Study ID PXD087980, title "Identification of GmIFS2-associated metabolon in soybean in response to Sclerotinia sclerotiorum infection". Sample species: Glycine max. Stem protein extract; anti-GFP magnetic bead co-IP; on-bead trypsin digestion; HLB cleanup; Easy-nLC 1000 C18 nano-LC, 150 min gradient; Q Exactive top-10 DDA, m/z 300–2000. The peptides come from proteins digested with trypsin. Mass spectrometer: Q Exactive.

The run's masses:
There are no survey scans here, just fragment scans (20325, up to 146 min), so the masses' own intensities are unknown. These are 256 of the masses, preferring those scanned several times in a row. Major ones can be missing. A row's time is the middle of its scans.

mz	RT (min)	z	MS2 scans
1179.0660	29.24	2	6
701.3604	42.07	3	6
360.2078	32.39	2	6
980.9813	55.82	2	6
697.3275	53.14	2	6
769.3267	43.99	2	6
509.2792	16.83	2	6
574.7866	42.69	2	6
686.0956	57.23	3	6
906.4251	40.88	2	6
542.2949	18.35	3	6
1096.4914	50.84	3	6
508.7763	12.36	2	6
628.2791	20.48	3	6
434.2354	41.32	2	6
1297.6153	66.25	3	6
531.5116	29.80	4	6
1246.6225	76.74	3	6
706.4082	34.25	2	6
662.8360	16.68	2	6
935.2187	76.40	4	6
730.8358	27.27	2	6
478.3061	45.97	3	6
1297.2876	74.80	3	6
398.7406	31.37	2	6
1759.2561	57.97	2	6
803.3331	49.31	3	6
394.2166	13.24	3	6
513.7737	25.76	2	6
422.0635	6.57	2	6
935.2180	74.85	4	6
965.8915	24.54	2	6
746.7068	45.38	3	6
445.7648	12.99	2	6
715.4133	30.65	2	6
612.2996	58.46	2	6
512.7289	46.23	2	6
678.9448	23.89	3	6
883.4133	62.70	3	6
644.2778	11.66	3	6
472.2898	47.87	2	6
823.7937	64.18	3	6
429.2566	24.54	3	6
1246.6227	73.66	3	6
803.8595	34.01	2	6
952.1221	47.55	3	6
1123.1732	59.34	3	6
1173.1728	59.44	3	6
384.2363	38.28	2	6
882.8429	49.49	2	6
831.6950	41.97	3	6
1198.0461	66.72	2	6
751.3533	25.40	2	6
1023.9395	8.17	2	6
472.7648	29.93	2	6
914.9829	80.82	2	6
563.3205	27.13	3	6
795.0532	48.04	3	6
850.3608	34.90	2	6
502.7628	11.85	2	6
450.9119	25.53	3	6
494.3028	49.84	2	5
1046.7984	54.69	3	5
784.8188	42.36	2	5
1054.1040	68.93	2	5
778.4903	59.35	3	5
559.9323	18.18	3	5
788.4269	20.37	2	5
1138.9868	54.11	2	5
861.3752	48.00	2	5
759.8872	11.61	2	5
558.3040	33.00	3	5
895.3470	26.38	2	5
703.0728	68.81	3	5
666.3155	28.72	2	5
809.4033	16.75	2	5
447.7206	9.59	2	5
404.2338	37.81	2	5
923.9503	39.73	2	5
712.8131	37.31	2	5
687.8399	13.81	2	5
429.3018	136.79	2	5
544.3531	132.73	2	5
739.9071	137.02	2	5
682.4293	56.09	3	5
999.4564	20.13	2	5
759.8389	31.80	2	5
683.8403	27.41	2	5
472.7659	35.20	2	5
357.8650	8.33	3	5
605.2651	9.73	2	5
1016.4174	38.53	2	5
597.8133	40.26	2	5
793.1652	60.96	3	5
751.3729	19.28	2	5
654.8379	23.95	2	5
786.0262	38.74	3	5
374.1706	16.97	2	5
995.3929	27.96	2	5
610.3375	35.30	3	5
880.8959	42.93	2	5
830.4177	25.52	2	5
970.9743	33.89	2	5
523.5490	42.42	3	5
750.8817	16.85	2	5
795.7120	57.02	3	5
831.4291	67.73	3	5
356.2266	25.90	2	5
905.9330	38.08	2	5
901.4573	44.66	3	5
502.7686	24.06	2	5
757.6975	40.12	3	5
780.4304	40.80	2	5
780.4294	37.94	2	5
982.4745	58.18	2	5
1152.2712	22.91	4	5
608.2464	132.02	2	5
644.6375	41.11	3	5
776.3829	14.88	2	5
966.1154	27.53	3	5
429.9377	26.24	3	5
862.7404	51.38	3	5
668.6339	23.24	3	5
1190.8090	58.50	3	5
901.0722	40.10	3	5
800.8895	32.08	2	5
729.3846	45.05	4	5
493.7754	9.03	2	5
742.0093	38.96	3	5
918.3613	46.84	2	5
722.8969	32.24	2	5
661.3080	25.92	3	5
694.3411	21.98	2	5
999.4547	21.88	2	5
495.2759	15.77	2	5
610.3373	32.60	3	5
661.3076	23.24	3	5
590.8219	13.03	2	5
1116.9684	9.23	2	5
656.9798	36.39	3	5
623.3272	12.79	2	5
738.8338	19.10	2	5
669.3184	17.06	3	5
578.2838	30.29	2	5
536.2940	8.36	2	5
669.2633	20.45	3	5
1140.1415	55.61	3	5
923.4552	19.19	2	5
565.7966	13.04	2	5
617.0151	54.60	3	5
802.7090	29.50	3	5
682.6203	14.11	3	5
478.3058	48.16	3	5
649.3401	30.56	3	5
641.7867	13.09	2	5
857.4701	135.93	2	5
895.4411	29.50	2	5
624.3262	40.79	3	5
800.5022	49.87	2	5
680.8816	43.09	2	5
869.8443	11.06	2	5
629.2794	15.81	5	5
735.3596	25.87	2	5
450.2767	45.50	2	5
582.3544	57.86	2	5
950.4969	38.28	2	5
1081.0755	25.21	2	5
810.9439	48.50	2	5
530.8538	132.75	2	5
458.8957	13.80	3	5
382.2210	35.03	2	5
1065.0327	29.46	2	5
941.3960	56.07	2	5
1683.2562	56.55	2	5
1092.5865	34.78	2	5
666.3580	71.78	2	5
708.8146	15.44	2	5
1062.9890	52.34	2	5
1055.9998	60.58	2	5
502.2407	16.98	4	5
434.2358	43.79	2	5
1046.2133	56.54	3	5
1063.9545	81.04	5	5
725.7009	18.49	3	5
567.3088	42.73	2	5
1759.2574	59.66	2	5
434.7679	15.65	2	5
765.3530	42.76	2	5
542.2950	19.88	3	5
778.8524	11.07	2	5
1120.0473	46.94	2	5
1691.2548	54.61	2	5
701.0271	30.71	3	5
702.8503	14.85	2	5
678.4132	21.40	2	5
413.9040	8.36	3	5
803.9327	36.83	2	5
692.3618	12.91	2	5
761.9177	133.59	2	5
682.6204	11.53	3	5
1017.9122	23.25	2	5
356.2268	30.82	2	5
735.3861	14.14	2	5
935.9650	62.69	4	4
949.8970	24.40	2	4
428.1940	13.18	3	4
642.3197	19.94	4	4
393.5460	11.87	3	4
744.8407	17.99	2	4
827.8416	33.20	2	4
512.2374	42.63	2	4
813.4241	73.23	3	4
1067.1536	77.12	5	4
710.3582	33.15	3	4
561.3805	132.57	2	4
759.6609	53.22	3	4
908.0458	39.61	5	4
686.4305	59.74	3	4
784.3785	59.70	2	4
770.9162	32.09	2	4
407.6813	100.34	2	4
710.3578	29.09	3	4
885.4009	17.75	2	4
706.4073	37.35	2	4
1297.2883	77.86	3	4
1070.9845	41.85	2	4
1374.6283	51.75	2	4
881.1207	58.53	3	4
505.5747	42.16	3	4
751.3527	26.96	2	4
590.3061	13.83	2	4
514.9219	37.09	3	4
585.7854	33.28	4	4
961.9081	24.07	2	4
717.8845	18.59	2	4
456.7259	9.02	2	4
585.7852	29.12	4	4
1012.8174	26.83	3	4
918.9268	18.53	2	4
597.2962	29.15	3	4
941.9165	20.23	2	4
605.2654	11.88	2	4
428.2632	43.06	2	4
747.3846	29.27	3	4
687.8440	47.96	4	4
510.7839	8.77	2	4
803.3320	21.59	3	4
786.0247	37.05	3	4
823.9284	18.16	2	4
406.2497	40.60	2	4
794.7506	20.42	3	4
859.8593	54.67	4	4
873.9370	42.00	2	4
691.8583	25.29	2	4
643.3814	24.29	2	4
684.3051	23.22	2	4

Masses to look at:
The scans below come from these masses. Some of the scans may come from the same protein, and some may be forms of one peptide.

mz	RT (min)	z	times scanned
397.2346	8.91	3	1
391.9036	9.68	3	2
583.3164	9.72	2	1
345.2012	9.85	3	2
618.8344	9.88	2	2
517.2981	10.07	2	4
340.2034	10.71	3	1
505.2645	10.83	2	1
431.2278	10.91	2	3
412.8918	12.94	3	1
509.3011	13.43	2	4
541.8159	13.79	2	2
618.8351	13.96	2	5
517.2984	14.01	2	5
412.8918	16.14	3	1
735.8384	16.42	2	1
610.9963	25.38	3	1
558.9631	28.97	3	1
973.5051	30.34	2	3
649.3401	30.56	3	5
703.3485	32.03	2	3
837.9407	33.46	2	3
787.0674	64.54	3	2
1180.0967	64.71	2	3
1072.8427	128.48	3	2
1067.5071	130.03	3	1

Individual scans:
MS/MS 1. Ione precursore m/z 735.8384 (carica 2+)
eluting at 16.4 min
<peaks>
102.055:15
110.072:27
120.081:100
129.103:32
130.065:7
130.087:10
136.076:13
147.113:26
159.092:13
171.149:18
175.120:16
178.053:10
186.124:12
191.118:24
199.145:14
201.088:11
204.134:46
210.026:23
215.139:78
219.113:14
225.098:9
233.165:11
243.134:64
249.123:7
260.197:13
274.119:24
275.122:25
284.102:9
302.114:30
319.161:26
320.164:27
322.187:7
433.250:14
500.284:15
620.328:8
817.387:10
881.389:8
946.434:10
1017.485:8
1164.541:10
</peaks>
Annotated peaks: y1 at 147.113, y2 at 260.197, y7 at 881.389, b2 at 243.134, y1-H2O at 129.103, y1-NH3 at 130.087, y8-CH4SO at 946.434, y10-CH4SO at 1164.541, a2 at 215.139, immonium E at 102.055, immonium F at 120.081
Proposed peptides:
  LEFAEDETM[Oxidation]EIK [favoured, 75%]
  none of these [outside chance, 25%]

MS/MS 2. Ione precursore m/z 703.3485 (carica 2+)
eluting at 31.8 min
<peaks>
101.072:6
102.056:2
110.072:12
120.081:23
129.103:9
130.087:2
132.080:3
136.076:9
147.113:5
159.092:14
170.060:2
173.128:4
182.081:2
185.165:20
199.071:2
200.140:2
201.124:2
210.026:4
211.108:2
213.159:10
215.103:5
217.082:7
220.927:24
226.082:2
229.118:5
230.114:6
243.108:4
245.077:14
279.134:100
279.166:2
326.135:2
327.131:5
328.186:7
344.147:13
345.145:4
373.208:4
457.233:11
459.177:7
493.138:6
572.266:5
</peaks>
Annotated peaks: y1 at 182.081, y2 at 279.134, b2 at 213.159, b3 at 328.186, b4 at 457.233, a2 at 185.165, int. DT-H2O at 199.071, int. EV-CO at 201.124, int. EV-H2O at 211.108, int. VD at 215.103, int. DT at 217.082, int. EV at 229.118, int. TQ at 230.114, int. QN at 243.108, int. DE at 245.077, int. VDE-H2O at 326.135, int. VDE at 344.147, immonium Q at 101.072, immonium E at 102.056, immonium Y at 136.076
Proposed peptides:
  LVDEVDTQNLPY [favoured, 65%]
  none of these [outside chance, 35%]

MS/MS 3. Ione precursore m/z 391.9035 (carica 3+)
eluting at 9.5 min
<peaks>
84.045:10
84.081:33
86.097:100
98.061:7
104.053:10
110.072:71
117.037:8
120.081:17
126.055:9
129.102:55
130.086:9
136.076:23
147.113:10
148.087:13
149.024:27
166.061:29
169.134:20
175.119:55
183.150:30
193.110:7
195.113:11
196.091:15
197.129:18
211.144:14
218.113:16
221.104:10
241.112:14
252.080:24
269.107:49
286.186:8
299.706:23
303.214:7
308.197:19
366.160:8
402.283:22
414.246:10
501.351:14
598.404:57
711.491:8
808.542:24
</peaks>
Annotated peaks: y1 at 175.119, y2 at 303.214, y3 at 402.283, y4 at 501.351, y5 at 598.404, y5^2 at 299.706, y6 at 711.491, y7 at 808.542, b2 at 269.107, b3 at 366.160, y2-NH3 at 286.186, a2 at 241.112, int. PV-CO at 169.134, int. PL-CO at 183.150, int. PP at 195.113, int. PV at 197.129, int. PL at 211.144, int. PPL at 308.197, immonium K-NH3 at 84.081, immonium L/I at 86.097, immonium M at 104.053, immonium H at 110.072
Proposed peptides:
  MHPPLPVVKR [secure, 99%]

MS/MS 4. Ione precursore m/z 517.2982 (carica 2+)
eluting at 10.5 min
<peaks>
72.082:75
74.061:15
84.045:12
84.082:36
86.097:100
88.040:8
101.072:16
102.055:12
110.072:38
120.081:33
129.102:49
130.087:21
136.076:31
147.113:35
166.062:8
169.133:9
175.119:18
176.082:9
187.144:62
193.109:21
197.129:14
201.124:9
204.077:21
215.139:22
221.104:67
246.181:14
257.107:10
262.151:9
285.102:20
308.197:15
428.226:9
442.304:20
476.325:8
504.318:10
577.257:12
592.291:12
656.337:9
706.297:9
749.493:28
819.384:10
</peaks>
Annotated peaks: y1 at 147.113, y2 at 246.181, y4 at 442.304, y7 at 749.493, b2 at 285.102, b5 at 592.291, y1-H2O at 129.102, y1-NH3 at 130.087, b2-CH4SO at 221.104, a2 at 257.107, int. PPL at 308.197, int. PPLPV at 504.318, immonium V at 72.082, immonium K-NH3 at 84.082, immonium L/I at 86.097, immonium H at 110.072
Proposed peptides:
  M[Oxidation]HPPLPVVK [secure, 98%]

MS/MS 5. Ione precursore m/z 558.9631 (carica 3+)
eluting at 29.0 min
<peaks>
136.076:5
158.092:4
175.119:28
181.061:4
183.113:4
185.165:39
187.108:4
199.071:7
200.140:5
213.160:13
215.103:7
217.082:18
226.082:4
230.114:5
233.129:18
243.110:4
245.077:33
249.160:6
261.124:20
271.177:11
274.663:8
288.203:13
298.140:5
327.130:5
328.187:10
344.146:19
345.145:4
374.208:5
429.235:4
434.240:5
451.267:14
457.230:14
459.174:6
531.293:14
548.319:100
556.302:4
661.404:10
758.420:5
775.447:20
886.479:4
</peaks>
Annotated peaks: y1 at 175.119, y2 at 288.203, y3 at 451.267, y4 at 548.319, y4^2 at 274.663, y5 at 661.404, y6 at 775.447, b2 at 213.160, b3 at 328.187, b4 at 457.230, b5 at 556.302, y1-NH3 at 158.092, y2-NH3 at 271.177, y3-NH3 at 434.240, y4-NH3 at 531.293, y6-NH3 at 758.420, y7-NH3 at 886.479, a2 at 185.165, a4 at 429.235, int. VD-CO at 187.108, int. DT-H2O at 199.071, int. VD at 215.103, int. DT at 217.082, int. TQ at 230.114, int. PY-CO at 233.129, int. QN at 243.110, int. DE at 245.077, int. PY at 261.124, int. VDE at 344.146, int. LPY at 374.208, int. DEVD at 459.174, immonium Y at 136.076
Proposed peptides:
  LVDEVDTQNLPYIR [secure, 99%]

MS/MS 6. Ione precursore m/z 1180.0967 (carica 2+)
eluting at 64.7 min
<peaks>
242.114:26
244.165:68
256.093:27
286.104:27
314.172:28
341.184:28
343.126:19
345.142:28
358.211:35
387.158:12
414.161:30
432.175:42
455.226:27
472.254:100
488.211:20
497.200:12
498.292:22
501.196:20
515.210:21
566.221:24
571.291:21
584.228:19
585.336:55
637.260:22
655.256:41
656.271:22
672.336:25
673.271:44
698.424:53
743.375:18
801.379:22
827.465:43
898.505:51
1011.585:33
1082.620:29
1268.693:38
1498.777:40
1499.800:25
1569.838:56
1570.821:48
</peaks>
Annotated peaks: y2 at 244.165, y3 at 358.211, y4 at 472.254, y5 at 585.336, y6 at 698.424, y7 at 827.465, y8 at 898.505, y9 at 1011.585, y10 at 1082.620, y11 at 1268.693, y13 at 1498.777, y14 at 1569.838, b5 at 432.175, y3-NH3 at 341.184, y4-NH3 at 455.226, b5-H2O at 414.161, b6-H2O at 501.196, b8-H2O at 673.271, int. LAE at 314.172, int. AGTD at 345.142
Proposed peptides:
  SAGTDSTAVATEWALAELINNPK [secure, 99%]

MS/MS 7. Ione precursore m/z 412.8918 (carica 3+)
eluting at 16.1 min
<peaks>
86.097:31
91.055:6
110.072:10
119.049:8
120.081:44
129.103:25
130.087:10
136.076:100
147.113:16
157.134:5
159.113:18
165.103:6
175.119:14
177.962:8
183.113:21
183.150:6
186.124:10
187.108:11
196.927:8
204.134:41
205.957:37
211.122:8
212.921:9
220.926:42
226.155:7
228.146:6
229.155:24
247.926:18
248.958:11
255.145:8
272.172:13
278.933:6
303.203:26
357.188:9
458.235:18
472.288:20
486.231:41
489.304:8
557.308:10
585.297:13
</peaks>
Annotated peaks: y1 at 147.113, y2 at 204.134, y3 at 303.203, y5 at 489.304, b2 at 228.146, b3 at 357.188, b4 at 486.231, b5 at 585.297, y1-H2O at 129.103, y1-NH3 at 130.087, y2-H2O at 186.124, y2-NH3 at 187.108, b2-NH3 at 211.122, a4 at 458.235, a5 at 557.308, immonium Y at 136.076
Proposed peptides:
  AREEVYSVVGK [secure, 99%]

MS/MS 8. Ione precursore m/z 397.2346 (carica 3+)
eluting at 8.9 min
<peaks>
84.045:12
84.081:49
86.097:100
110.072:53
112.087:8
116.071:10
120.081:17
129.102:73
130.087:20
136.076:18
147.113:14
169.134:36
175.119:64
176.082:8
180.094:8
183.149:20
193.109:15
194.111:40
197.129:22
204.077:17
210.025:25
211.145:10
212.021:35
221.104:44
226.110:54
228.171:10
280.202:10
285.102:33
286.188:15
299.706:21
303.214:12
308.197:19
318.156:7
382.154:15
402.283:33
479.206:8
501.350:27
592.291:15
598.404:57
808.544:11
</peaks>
Against scan 3, the neutral mass is about 15.99 Da heavier. The peaks in common include that scan's y1, y2, y3, y4, y5, y5^2 and y7. Moved by the same mass: that scan's b2 to 285.102, b3 to 382.154.
Annotated peaks: y1 at 175.119, y2 at 303.214, y3 at 402.283, y4 at 501.350, y5 at 598.404, y5^2 at 299.706, y7 at 808.544, b2 at 285.102, b3 at 382.154, b4 at 479.206, b5 at 592.291, y2-NH3 at 286.188, b2-CH4SO at 221.104, b3-CH4SO at 318.156, int. PV-CO at 169.134, int. PL-CO at 183.149, int. PV at 197.129, int. PL at 211.145, int. VK at 228.171, int. PPL at 308.197, immonium K-NH3 at 84.081, immonium L/I at 86.097, immonium H at 110.072, immonium R-NH3 at 112.087
Proposed peptides:
  M[Oxidation]HPPLPVVKR [probable, 95%]

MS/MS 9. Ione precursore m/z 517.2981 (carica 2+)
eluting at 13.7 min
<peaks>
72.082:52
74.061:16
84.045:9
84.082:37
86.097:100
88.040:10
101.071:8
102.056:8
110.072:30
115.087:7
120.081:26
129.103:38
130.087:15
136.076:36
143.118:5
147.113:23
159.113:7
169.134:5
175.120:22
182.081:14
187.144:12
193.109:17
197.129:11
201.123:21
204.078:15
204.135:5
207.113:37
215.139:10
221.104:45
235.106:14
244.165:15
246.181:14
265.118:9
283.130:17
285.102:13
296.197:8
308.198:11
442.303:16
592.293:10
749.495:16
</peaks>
Same precursor as scan 4, but 3 min later. Recurring here: that scan's b2, b5, y1, y2, y4 and y7.
Annotated peaks: y1 at 147.113, y2 at 246.181, y4 at 442.303, y7 at 749.495, b2 at 285.102, b5 at 592.293, y1-H2O at 129.103, y1-NH3 at 130.087, b2-CH4SO at 221.104, int. PVV at 296.197, int. PPL at 308.198, immonium V at 72.082, immonium K-NH3 at 84.082, immonium L/I at 86.097, immonium H at 110.072
Proposed peptides:
  M[Oxidation]HPPLPVVK [secure, 98%]

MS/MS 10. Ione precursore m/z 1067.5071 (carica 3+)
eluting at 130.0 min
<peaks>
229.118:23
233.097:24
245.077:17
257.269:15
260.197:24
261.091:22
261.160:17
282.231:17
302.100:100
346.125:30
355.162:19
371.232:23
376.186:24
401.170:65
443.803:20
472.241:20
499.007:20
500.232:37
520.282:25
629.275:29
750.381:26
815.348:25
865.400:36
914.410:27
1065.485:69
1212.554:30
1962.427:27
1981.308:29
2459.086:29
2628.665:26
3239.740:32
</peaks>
Annotated peaks: y2 at 260.197, y4 at 520.282, y6 at 750.381, y7 at 865.400, y9 at 1065.485, y10 at 1212.554, b3 at 302.100, b4 at 401.170, b5 at 500.232, b6 at 629.275, b8 at 815.348, b9 at 914.410, y3-H2O at 371.232, a5 at 472.241, int. EV at 229.118, int. TM at 233.097, int. ED at 245.077, int. ME at 261.091, int. FL at 261.160, int. DET at 346.125, int. FLD at 376.186
Proposed peptides:
  N[Deamidated]GEVVEGEVSGVFLDTLLEFAEDETMEIK [probable, 85%]
  none of these [outside chance, 15%]

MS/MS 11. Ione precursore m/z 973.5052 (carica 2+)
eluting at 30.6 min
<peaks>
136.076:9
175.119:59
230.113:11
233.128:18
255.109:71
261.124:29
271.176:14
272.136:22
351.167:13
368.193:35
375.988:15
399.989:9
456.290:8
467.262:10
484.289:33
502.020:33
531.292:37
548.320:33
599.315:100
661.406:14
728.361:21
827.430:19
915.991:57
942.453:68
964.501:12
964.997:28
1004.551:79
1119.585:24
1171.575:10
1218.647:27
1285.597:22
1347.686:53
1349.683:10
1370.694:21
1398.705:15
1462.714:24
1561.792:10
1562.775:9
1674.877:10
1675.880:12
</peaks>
Against scan 5, this peptide measures about 271.13 Da heavier. The peaks in common include scan 5's y1, y4 and y5. Moved by the same mass: that scan's b2 to 484.289 (b4 here), b3 to 599.315 (b5 here), b4 to 728.361 (b6 here), b5 to 827.430 (b7 here).
Annotated peaks: y1 at 175.119, y4 at 548.320, y5 at 661.406, y8 at 1004.551, y9 at 1119.585, y10 at 1218.647, y11 at 1347.686, y12 at 1462.714, y13 at 1561.792, y14 at 1674.877, y15^2 at 915.991, b2 at 272.136, b4 at 484.289, b5 at 599.315, b6 at 728.361, b7 at 827.430, b8 at 942.453, b10 at 1171.575, b11 at 1285.597, b12 at 1398.705, y2-NH3 at 271.176, y4-NH3 at 531.292, b2-NH3 at 255.109, b3-NH3 at 368.193, b4-NH3 at 467.262, a4 at 456.290, a12 at 1370.694, precursor-H2O^2 at 964.501, precursor-NH3^2 at 964.997, int. TQ at 230.113, int. PY-CO at 233.128, int. PY at 261.124, immonium Y at 136.076, y14 13C at 1675.880
Proposed peptides:
  DRLVDEVDTQNLPYIR [secure, 99%]

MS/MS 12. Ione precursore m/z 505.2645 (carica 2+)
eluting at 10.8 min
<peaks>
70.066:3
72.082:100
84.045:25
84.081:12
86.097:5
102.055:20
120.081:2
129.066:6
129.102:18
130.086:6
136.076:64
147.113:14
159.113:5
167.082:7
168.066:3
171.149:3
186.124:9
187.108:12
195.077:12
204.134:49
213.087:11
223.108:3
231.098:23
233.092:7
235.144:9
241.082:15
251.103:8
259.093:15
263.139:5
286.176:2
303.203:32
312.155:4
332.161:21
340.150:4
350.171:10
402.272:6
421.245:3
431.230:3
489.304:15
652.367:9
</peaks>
Compared with scan 7, this peptide measures about 227.14 Da lighter. The peaks in common include scan 7's y1, y2, y3 and y5. Shifted by that mass: that scan's b4 to 259.093 (b2 here).
Annotated peaks: y1 at 147.113, y2 at 204.134, y3 at 303.203, y4 at 402.272, y5 at 489.304, y6 at 652.367, b2 at 259.093, y1-H2O at 129.102, y1-NH3 at 130.086, y2-H2O at 186.124, y2-NH3 at 187.108, y3-NH3 at 286.176, b2-H2O at 241.082, b3-H2O at 340.150, a1 at 102.055, a2 at 231.098, int. YS-CO at 223.108, int. YS-H2O at 233.092, int. VY-CO at 235.144, int. YS at 251.103, int. VY at 263.139, int. VYS-H2O at 332.161, int. VYS at 350.171, immonium V at 72.082, immonium E-H2O at 84.045, immonium K-NH3 at 84.081, immonium Y at 136.076
Proposed peptides:
  EEVYSVVGK [secure, 99%]

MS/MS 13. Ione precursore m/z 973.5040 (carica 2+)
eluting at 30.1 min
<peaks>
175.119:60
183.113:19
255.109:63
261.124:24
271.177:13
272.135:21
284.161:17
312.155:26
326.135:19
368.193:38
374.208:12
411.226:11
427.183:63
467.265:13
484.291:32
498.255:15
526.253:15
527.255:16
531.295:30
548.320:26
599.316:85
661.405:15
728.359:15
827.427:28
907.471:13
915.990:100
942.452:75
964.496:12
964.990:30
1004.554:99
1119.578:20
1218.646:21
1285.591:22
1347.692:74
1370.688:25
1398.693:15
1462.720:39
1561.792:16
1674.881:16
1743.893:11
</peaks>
The same precursor as scan 11. Recurring here: scan 11's y8, y9, y10, y11, y12, y13, y14 and y15^2.
Annotated peaks: y1 at 175.119, y4 at 548.320, y5 at 661.405, y8 at 1004.554, y9 at 1119.578, y10 at 1218.646, y11 at 1347.692, y12 at 1462.720, y13 at 1561.792, y14 at 1674.881, y15^2 at 915.990, b2 at 272.135, b4 at 484.291, b5 at 599.316, b6 at 728.359, b7 at 827.427, b8 at 942.452, b12 at 1398.693, y2-NH3 at 271.177, y4-NH3 at 531.295, y15-NH3^2 at 907.471, b2-NH3 at 255.109, b3-NH3 at 368.193, b4-NH3 at 467.265, a12 at 1370.688, precursor-H2O^2 at 964.496, precursor-NH3^2 at 964.990, int. PY at 261.124, int. LPY at 374.208
Proposed peptides:
  DRLVDEVDTQNLPYIR [secure, 99%]

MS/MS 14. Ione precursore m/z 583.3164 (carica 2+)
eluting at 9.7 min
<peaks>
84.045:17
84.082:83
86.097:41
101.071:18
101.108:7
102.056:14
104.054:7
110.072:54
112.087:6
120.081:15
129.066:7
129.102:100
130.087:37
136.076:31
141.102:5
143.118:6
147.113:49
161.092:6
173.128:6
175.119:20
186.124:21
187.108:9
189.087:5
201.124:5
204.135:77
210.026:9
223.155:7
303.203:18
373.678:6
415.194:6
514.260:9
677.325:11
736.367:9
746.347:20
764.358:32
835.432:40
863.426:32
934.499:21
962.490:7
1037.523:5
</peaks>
Against scan 7, this peptide measures about 71.04 Da lighter. Shared peaks include scan 7's y1, y2 and y3. Moved by the same mass: that scan's b4 to 415.194 (b3 here), b5 to 514.260 (b4 here).
Annotated peaks: y1 at 147.113, y2 at 204.135, y3 at 303.203, b3 at 415.194, b4 at 514.260, b5 at 677.325, b6 at 764.358, b7 at 863.426, b8 at 962.490, y1-H2O at 129.102, y1-NH3 at 130.087, y2-H2O at 186.124, y2-NH3 at 187.108, b6-H2O at 746.347, b6-H2O^2 at 373.678, a6 at 736.367, a7 at 835.432, a8 at 934.499, immonium E-H2O at 84.045, immonium K-NH3 at 84.082, immonium K at 101.108, immonium E at 102.056, immonium R-NH3 at 112.087, immonium Y at 136.076
Proposed peptides:
  REEVYSVVGK [secure, 99%]

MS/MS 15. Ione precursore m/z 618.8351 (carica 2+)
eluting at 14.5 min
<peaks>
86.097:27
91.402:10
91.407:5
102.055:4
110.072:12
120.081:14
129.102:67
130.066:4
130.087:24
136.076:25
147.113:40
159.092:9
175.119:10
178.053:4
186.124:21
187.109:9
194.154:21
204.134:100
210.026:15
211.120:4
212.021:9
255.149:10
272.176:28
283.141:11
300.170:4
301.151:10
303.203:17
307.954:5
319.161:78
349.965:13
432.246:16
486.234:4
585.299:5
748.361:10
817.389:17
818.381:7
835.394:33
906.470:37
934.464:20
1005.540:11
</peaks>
The same neutral mass as scan 7, at another charge, but 2 min earlier. The peaks in common include scan 7's b4, b5, y1, y2 and y3.
Annotated peaks: y1 at 147.113, y2 at 204.134, y3 at 303.203, b4 at 486.234, b5 at 585.299, b6 at 748.361, b7 at 835.394, b8 at 934.464, y1-H2O at 129.102, y1-NH3 at 130.087, y2-H2O at 186.124, y2-NH3 at 187.109, b2-NH3 at 211.120, b7-H2O at 817.389, a8 at 906.470, immonium E at 102.055, immonium Y at 136.076
Proposed peptides:
  AREEVYSVVGK [secure, 99%]

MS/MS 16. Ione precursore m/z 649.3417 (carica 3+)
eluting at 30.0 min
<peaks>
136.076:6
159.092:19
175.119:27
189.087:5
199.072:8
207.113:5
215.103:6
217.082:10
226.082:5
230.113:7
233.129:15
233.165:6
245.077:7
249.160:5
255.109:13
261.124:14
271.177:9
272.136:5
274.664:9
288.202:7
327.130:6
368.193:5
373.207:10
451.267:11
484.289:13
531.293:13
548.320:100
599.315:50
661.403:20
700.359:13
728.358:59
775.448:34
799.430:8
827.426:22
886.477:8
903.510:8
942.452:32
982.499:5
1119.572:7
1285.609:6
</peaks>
Same neutral mass as scan 11, in a different charge state. Shared peaks include that scan's b6, b7, b8, b11, y1, y4, y5 and y9.
Annotated peaks: y1 at 175.119, y2 at 288.202, y3 at 451.267, y4 at 548.320, y4^2 at 274.664, y5 at 661.403, y6 at 775.448, y7 at 903.510, y9 at 1119.572, b2 at 272.136, b4 at 484.289, b5 at 599.315, b6 at 728.358, b7 at 827.426, b8 at 942.452, b11 at 1285.609, y2-NH3 at 271.177, y4-NH3 at 531.293, y7-NH3 at 886.477, b2-NH3 at 255.109, b3-NH3 at 368.193, a6 at 700.359, a7 at 799.430, int. DT-CO at 189.087, int. DT-H2O at 199.072, int. VD at 215.103, int. DT at 217.082, int. TQ at 230.113, int. PY-CO at 233.129, int. DE at 245.077, int. PY at 261.124, immonium Y at 136.076
Proposed peptides:
  DRLVDEVDTQNLPYIR [secure, 99%]

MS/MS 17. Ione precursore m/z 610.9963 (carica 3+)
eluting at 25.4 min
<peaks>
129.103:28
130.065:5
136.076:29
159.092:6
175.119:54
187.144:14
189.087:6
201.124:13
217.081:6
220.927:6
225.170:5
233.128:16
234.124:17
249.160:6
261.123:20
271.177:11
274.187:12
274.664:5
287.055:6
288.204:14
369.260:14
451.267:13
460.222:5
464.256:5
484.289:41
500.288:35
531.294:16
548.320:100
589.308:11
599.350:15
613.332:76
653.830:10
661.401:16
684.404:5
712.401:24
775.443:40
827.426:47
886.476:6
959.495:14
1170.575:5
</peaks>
Relative to scan 13, this peptide measures about 115.03 Da lighter. The peaks in common include scan 13's y1, y4 and y5. Moved by the same mass: that scan's b4 to 369.260 (b3 here), b5 to 484.289 (b4 here), b6 to 613.332 (b5 here), b7 to 712.401 (b6 here), b8 to 827.426 (b7 here).
Annotated peaks: y1 at 175.119, y2 at 288.204, y3 at 451.267, y4 at 548.320, y4^2 at 274.664, y5 at 661.401, y6 at 775.443, b3 at 369.260, b4 at 484.289, b5 at 613.332, b6 at 712.401, b7 at 827.426, b10 at 1170.575, y2-NH3 at 271.177, y4-NH3 at 531.294, y7-NH3 at 886.476, a6 at 684.404, int. DT-CO at 189.087, int. DT at 217.081, int. PY-CO at 233.128, int. PY at 261.123, immonium Y at 136.076
Proposed peptides:
  RLVDEVDTQNLPYIR [secure, 99%]

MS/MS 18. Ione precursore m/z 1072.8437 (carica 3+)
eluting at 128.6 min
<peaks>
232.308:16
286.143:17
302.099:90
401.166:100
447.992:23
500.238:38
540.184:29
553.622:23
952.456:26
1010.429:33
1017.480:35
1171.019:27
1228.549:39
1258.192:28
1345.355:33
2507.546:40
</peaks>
Compared with scan 10, this peptide measures about 16.01 Da heavier. The peaks in common include that scan's b3, b4 and b5. Moved by the same mass: scan 10's y10 to 1228.549.
Annotated peaks: y8 at 1010.429, y10 at 1228.549, b3 at 302.099, b4 at 401.166, b5 at 500.238, y9-CH4SO at 1017.480, int. GEV at 286.143
Proposed peptides:
  N[Deamidated]GEVVEGEVSGVFLDTLLEFAEDETM[Oxidation]EIK [uncertain, 55%]
  none of these [uncertain, 45%]

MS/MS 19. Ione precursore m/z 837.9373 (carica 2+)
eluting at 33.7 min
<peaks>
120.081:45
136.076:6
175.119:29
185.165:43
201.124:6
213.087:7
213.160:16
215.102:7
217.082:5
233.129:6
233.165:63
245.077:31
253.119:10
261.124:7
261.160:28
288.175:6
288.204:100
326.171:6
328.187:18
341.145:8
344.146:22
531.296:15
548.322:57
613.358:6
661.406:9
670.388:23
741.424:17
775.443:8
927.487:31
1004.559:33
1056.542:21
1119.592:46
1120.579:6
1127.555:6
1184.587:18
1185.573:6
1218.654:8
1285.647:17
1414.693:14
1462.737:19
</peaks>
The same neutral mass as scan 5, in a different charge state, but 5 min later. Shared peaks include that scan's b2, b3, y1, y2, y4, y5 and y6.
Annotated peaks: y1 at 175.119, y2 at 288.204, y4 at 548.322, y5 at 661.406, y6 at 775.443, y8 at 1004.559, y9 at 1119.592, y10 at 1218.654, y12 at 1462.737, b2 at 213.160, b3 at 328.187, b10 at 1127.555, y4-NH3 at 531.296, a2 at 185.165, int. VD at 215.102, int. DT at 217.082, int. PY-CO at 233.129, int. DE at 245.077, int. PY at 261.124, int. VDE at 344.146, immonium Y at 136.076
Proposed peptides:
  LVDEVDTQNLPYIR [secure, 99%]
Apparently also in the isolation window: FLETGAEGEAGPLDLR (2+), giving b2 at 261.160, y6 at 670.388, y7 at 741.424, y9 at 927.487, y10 at 1056.542, y12 at 1184.587, y13 at 1285.647, y14 at 1414.693

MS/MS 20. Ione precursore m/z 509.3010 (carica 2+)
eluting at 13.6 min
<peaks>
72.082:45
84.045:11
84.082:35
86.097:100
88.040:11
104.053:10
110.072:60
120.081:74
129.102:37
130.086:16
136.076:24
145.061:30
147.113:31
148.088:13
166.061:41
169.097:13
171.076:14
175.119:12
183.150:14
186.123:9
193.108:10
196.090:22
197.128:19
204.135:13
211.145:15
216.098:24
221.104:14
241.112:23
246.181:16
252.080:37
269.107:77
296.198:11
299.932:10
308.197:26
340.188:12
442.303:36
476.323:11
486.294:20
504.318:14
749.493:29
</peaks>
Against scan 9, this peptide measures about 15.99 Da lighter. Recurring here: scan 9's y1, y2, y4 and y7. Moved by the same mass: scan 9's b2 to 269.107.
Annotated peaks: y1 at 147.113, y2 at 246.181, y4 at 442.303, y7 at 749.493, b2 at 269.107, y1-H2O at 129.102, y1-NH3 at 130.086, a2 at 241.112, int. PL-CO at 183.150, int. PV at 197.128, int. PL at 211.145, int. PVV at 296.198, int. PPL at 308.197, int. PPLPV at 504.318, immonium V at 72.082, immonium K-NH3 at 84.082, immonium L/I at 86.097, immonium M at 104.053, immonium H at 110.072
Proposed peptides:
  MHPPLPVVK [secure, 99%]

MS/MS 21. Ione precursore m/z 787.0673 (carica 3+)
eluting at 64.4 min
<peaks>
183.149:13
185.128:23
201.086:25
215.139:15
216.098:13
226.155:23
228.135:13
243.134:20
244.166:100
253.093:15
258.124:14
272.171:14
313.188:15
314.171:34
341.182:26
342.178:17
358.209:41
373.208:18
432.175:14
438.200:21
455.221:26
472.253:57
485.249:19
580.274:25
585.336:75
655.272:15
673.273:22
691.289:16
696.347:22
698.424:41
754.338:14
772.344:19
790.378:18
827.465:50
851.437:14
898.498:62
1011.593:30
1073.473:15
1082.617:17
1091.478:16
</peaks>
Same neutral mass as scan 6, in a different charge state and at about the same time. The peaks in common include scan 6's y3, y4, y5, y6, y7, y8, y9 and y10.
Annotated peaks: y2 at 244.166, y3 at 358.209, y4 at 472.253, y5 at 585.336, y6 at 698.424, y7 at 827.465, y8 at 898.498, y9 at 1011.593, y10 at 1082.617, b3 at 216.098, b5 at 432.175, b8 at 691.289, b12 at 1091.478, y2-H2O at 226.155, y3-NH3 at 341.182, y4-NH3 at 455.221, b8-H2O at 673.273, b9-H2O at 772.344, b12-H2O at 1073.473, int. AL at 185.128, int. AE at 201.086, int. EL-CO at 215.139, int. IN at 228.135, int. EL at 243.134, int. WA at 258.124, int. LAE at 314.171, int. INN at 342.178
Proposed peptides:
  SAGTDSTAVATEWALAELINNPK [secure, 99%]

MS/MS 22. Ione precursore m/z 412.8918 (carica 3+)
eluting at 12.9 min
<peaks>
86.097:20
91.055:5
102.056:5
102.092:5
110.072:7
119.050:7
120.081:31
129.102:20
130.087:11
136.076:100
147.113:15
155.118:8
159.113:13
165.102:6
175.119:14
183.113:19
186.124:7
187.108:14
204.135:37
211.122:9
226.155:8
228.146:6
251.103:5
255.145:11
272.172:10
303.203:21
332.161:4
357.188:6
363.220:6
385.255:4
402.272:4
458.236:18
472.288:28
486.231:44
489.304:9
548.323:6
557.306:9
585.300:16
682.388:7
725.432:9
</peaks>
Same precursor as scan 7, but 3 min earlier. Recurring here: scan 7's b2, b3, b4, b5, y1, y2, y3 and y5.
Annotated peaks: y1 at 147.113, y2 at 204.135, y3 at 303.203, y4 at 402.272, y5 at 489.304, b2 at 228.146, b3 at 357.188, b4 at 486.231, b5 at 585.300, y1-H2O at 129.102, y1-NH3 at 130.087, y2-H2O at 186.124, y2-NH3 at 187.108, b2-NH3 at 211.122, a4 at 458.236, a5 at 557.306, int. YS at 251.103, immonium E at 102.056, immonium Y at 136.076
Proposed peptides:
  AREEVYSVVGK [secure, 99%]

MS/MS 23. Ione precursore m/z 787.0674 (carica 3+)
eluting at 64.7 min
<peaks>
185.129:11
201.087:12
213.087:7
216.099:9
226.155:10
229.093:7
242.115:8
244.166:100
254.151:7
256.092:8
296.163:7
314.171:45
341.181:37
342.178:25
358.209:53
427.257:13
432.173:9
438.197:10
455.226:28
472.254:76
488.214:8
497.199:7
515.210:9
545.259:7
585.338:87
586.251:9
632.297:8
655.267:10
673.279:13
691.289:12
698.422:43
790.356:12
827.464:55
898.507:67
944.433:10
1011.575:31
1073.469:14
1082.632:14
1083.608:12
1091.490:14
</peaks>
Same precursor as scan 21 and at about the same time. Shared peaks include scan 21's y3, y4, y5, y6, y7, y8, y9 and y10.
Annotated peaks: y2 at 244.166, y3 at 358.209, y4 at 472.254, y5 at 585.338, y6 at 698.422, y7 at 827.464, y8 at 898.507, y9 at 1011.575, y10 at 1082.632, b3 at 216.099, b5 at 432.173, b8 at 691.289, b9 at 790.356, b12 at 1091.490, y2-H2O at 226.155, y3-NH3 at 341.181, y4-NH3 at 455.226, b8-H2O at 673.279, b11-H2O at 944.433, b12-H2O at 1073.469, int. AL at 185.129, int. AE at 201.087, int. NN at 229.093, int. LAE-H2O at 296.163, int. LAE at 314.171, int. INN at 342.178, int. LAEL at 427.257, int. ATEW at 488.214
Proposed peptides:
  SAGTDSTAVATEWALAELINNPK [secure, 99%]

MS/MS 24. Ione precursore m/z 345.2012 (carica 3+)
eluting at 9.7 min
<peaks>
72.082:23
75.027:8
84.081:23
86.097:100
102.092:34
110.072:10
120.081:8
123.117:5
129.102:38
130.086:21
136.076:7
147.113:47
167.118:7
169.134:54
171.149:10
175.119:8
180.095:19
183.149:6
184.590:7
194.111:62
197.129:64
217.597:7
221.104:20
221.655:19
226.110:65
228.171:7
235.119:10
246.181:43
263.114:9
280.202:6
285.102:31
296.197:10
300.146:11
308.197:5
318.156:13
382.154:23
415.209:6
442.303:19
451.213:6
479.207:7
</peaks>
The same neutral mass as scan 4, in a different charge state. Shared peaks include scan 4's b2, y1, y2 and y4.
Annotated peaks: y1 at 147.113, y2 at 246.181, y4 at 442.303, y4^2 at 221.655, b2 at 285.102, b3 at 382.154, b4 at 479.207, y1-H2O at 129.102, y1-NH3 at 130.086, y2-H2O at 228.171, b2-CH4SO at 221.104, b3-CH4SO at 318.156, b4-CH4SO at 415.209, a4 at 451.213, int. PVV at 296.197, int. PPL at 308.197, immonium V at 72.082, immonium K-NH3 at 84.081, immonium L/I at 86.097, immonium H at 110.072
Proposed peptides:
  M[Oxidation]HPPLPVVK [probable, 95%]

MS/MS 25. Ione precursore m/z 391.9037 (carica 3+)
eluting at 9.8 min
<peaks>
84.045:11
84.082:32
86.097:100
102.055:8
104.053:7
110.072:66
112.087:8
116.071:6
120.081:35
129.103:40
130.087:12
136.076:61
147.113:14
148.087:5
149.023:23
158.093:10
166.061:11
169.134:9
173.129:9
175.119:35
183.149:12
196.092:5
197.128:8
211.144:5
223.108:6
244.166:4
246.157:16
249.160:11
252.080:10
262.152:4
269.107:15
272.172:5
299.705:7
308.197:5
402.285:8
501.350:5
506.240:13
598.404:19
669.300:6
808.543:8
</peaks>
The same precursor as scan 3 and at about the same time. The peaks in common include scan 3's b2, y1, y3, y4, y5, y5^2 and y7.
Annotated peaks: y1 at 175.119, y3 at 402.285, y4 at 501.350, y5 at 598.404, y5^2 at 299.705, y7 at 808.543, b2 at 269.107, y1-NH3 at 158.093, int. PV-CO at 169.134, int. PL-CO at 183.149, int. PV at 197.128, int. PL at 211.144, int. PPL at 308.197, immonium K-NH3 at 84.082, immonium L/I at 86.097, immonium M at 104.053, immonium H at 110.072, immonium R-NH3 at 112.087
Proposed peptides:
  MHPPLPVVKR [secure, 99%]

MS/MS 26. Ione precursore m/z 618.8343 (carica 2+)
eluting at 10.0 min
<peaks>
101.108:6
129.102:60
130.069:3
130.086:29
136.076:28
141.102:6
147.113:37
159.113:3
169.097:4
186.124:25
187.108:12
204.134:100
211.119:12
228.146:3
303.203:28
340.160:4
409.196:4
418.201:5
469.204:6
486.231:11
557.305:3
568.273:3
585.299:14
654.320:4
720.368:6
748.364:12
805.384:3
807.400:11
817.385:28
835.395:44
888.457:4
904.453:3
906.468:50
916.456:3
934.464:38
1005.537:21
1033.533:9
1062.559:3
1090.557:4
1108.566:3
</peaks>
The same neutral mass as scan 7, at another charge, but 6 min earlier. The peaks in common include scan 7's b2, b4, b5, y1, y2 and y3.
Annotated peaks: y1 at 147.113, y2 at 204.134, y3 at 303.203, b2 at 228.146, b4 at 486.231, b5 at 585.299, b6 at 748.364, b7 at 835.395, b7^2 at 418.201, b8 at 934.464, b9 at 1033.533, b10 at 1090.557, y1-H2O at 129.102, y1-NH3 at 130.086, y2-H2O at 186.124, y2-NH3 at 187.108, b2-NH3 at 211.119, b3-NH3 at 340.160, b4-NH3 at 469.204, b5-NH3 at 568.273, b7-H2O at 817.385, b7-H2O^2 at 409.196, b8-H2O at 916.456, a5 at 557.305, a6 at 720.368, a7 at 807.400, a8 at 906.468, a9 at 1005.537, a10 at 1062.559, immonium K at 101.108, immonium Y at 136.076
Proposed peptides:
  AREEVYSVVGK [secure, 99%]

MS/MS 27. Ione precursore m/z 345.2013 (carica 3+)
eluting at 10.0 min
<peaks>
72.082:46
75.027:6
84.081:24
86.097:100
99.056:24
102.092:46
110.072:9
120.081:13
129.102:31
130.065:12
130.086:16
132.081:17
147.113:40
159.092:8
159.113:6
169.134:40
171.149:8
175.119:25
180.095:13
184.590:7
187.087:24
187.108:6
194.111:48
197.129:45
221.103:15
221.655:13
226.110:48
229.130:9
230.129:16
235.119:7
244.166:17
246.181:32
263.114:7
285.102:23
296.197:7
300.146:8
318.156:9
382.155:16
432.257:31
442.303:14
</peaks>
Same neutral mass as scan 4, in a different charge state and at about the same time. The peaks in common include that scan's b2, y1, y2 and y4.
Annotated peaks: y1 at 147.113, y2 at 246.181, y4 at 442.303, y4^2 at 221.655, b2 at 285.102, b3 at 382.155, y1-H2O at 129.102, y1-NH3 at 130.086, b2-CH4SO at 221.103, b3-CH4SO at 318.156, int. PVV at 296.197, immonium V at 72.082, immonium K-NH3 at 84.081, immonium L/I at 86.097, immonium H at 110.072
Proposed peptides:
  M[Oxidation]HPPLPVVK [probable, 95%]

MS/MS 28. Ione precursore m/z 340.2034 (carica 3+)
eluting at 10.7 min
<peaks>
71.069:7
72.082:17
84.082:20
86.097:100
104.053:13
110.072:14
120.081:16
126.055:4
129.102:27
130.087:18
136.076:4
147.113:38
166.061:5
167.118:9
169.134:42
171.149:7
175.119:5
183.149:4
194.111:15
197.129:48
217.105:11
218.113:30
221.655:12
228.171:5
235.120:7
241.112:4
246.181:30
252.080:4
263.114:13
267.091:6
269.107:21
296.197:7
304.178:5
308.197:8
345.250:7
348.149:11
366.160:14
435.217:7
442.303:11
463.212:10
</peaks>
Annotated peaks: y1 at 147.113, y2 at 246.181, y3 at 345.250, y4 at 442.303, y4^2 at 221.655, b2 at 269.107, b3 at 366.160, b4 at 463.212, y1-H2O at 129.102, y1-NH3 at 130.087, y2-H2O at 228.171, b3-H2O at 348.149, a2 at 241.112, a4 at 435.217, int. PV-CO at 169.134, int. PV at 197.129, int. HP at 235.120, int. PVV at 296.197, int. PPL at 308.197, immonium V at 72.082, immonium K-NH3 at 84.082, immonium L/I at 86.097, immonium M at 104.053, immonium H at 110.072
Proposed peptides:
  MHPPLPVVK with an M+1 precursor [secure, 99%]

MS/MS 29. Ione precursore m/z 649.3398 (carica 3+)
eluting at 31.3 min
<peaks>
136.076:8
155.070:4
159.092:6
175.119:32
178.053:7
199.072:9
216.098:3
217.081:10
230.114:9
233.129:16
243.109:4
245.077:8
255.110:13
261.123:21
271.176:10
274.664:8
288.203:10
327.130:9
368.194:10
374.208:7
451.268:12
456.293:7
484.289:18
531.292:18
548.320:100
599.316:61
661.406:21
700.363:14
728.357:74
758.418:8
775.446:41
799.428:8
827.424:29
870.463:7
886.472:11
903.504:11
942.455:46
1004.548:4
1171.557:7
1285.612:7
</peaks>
The same neutral mass as scan 11, at another charge. Recurring here: scan 11's b7, b8, b10, b11, y1, y4, y5 and y8.
Annotated peaks: y1 at 175.119, y2 at 288.203, y3 at 451.268, y4 at 548.320, y4^2 at 274.664, y5 at 661.406, y6 at 775.446, y7 at 903.504, y8 at 1004.548, b4 at 484.289, b5 at 599.316, b6 at 728.357, b7 at 827.424, b8 at 942.455, b10 at 1171.557, b11 at 1285.612, y2-NH3 at 271.176, y4-NH3 at 531.292, y6-NH3 at 758.418, y7-NH3 at 886.472, b2-NH3 at 255.110, b3-NH3 at 368.194, a4 at 456.293, a6 at 700.363, a7 at 799.428, int. DT-H2O at 199.072, int. DT at 217.081, int. TQ at 230.114, int. PY-CO at 233.129, int. QN at 243.109, int. DE at 245.077, int. PY at 261.123, int. LPY at 374.208, immonium Y at 136.076
Proposed peptides:
  DRLVDEVDTQNLPYIR [secure, 99%]

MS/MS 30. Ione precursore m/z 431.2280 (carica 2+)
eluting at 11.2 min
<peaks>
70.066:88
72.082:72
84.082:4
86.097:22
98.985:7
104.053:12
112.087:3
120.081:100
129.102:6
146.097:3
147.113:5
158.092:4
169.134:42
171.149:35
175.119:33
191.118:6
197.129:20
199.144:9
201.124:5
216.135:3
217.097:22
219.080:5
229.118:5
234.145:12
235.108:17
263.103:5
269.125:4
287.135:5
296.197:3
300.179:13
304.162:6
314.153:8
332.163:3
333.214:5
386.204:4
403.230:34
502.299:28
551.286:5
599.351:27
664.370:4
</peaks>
Annotated peaks: y1 at 175.119, y2 at 304.162, y3 at 403.230, y4 at 502.299, y5 at 599.351, y5^2 at 300.179, b2 at 263.103, y1-NH3 at 158.092, y2-NH3 at 287.135, y3-NH3 at 386.204, a2 at 235.108, a3 at 332.163, int. PV-CO at 169.134, int. VV-CO at 171.149, int. PV at 197.129, int. VV at 199.144, int. VE-CO at 201.124, int. VE at 229.118, int. PVV at 296.197, immonium P at 70.066, immonium V at 72.082, immonium R-NH3 at 112.087, immonium F at 120.081
Proposed peptides:
  FDPVVER [secure, 99%]

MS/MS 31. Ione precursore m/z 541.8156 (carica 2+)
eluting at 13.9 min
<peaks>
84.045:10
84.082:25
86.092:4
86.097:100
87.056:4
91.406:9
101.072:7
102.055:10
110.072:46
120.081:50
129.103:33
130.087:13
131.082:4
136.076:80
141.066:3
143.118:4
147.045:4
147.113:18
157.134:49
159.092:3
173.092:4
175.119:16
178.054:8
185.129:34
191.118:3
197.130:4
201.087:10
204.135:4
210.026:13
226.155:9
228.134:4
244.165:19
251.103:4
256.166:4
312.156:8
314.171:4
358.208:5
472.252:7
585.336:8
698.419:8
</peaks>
Against scan 6, this peptide measures about 1276.56 Da lighter. Shared peaks include scan 6's y2, y3, y4, y5 and y6.
Annotated peaks: y1 at 147.113, y2 at 244.165, y3 at 358.208, y4 at 472.252, y5 at 585.336, y6 at 698.419, b2 at 185.129, b3 at 256.166, y1-H2O at 129.103, y1-NH3 at 130.087, y2-H2O at 226.155, a2 at 157.134, int. AE-CO at 173.092, int. AE at 201.087, int. IN at 228.134, int. LAE at 314.171, immonium E-H2O at 84.045, immonium K-NH3 at 84.082, immonium L/I at 86.097, immonium N at 87.056, immonium E at 102.055
Proposed peptides:
  ALAELINNPK [secure, 99%]

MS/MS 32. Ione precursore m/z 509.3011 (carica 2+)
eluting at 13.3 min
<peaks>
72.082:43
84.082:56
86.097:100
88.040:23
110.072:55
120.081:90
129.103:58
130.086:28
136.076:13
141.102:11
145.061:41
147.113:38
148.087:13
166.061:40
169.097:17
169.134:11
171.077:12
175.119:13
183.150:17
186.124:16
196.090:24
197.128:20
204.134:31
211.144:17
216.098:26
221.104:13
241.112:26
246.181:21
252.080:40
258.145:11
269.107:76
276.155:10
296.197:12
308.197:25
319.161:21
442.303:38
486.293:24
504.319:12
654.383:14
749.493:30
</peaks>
The same precursor as scan 20 and at about the same time. Shared peaks include scan 20's b2, y1, y2, y4 and y7.
Annotated peaks: y1 at 147.113, y2 at 246.181, y4 at 442.303, y7 at 749.493, b2 at 269.107, y1-H2O at 129.103, y1-NH3 at 130.086, a2 at 241.112, int. PVV at 296.197, int. PPL at 308.197, int. PPLPV at 504.319, immonium V at 72.082, immonium K-NH3 at 84.082, immonium L/I at 86.097, immonium H at 110.072
Proposed peptides:
  MHPPLPVVK [secure, 99%]

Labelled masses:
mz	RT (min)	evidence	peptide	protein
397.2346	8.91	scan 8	M[Oxidation]HPPLPVVKR	IFS2
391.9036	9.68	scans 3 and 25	MHPPLPVVKR	IFS2
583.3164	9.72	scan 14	REEVYSVVGK	IFS2
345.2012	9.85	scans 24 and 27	M[Oxidation]HPPLPVVK	IFS2
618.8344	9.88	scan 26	AREEVYSVVGK	IFS2
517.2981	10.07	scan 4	M[Oxidation]HPPLPVVK	IFS2
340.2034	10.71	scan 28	MHPPLPVVK with an M+1 precursor	IFS2
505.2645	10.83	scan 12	EEVYSVVGK	IFS2
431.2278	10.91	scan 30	FDPVVER	IFS2
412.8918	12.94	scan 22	AREEVYSVVGK	IFS2
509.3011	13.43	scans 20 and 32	MHPPLPVVK	IFS2
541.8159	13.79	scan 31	ALAELINNPK	IFS2
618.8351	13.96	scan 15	AREEVYSVVGK	IFS2
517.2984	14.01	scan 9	M[Oxidation]HPPLPVVK	IFS2
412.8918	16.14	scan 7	AREEVYSVVGK	IFS2
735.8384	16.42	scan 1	LEFAEDETM[Oxidation]EIK (uncertain)	IFS2, if the peptide is right
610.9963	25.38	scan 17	RLVDEVDTQNLPYIR	IFS2
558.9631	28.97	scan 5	LVDEVDTQNLPYIR	IFS2
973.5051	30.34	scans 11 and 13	DRLVDEVDTQNLPYIR	IFS2
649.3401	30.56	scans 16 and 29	DRLVDEVDTQNLPYIR	IFS2
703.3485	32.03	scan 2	LVDEVDTQNLPY (uncertain)	IFS2, if the peptide is right
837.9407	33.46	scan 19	LVDEVDTQNLPYIR	IFS2
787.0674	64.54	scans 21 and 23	SAGTDSTAVATEWALAELINNPK	IFS2
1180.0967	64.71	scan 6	SAGTDSTAVATEWALAELINNPK	IFS2
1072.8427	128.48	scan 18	N[Deamidated]GEVVEGEVSGVFLDTLLEFAEDETM[Oxidation]EIK (uncertain)	IFS2, if the peptide is right
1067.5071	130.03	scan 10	N[Deamidated]GEVVEGEVSGVFLDTLLEFAEDETMEIK	IFS2

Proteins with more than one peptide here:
- Scans 3, 4, 5, 6, 7, 8, 9, 10, 11, 12, 13, 14, 15, 16, 17, 19, 20, 21, 22, 23, 24, 25, 26, 27, 28, 29, 30, 31 and 32: 12 peptides of 2-hydroxyisoflavanone synthase (IFS2, Q9SWR5). These scans cover residues 240-246, 260-288, 303-325, 330-356 and 365-374 of its 521 residues. Scans 1, 2 and 18 may belong here too.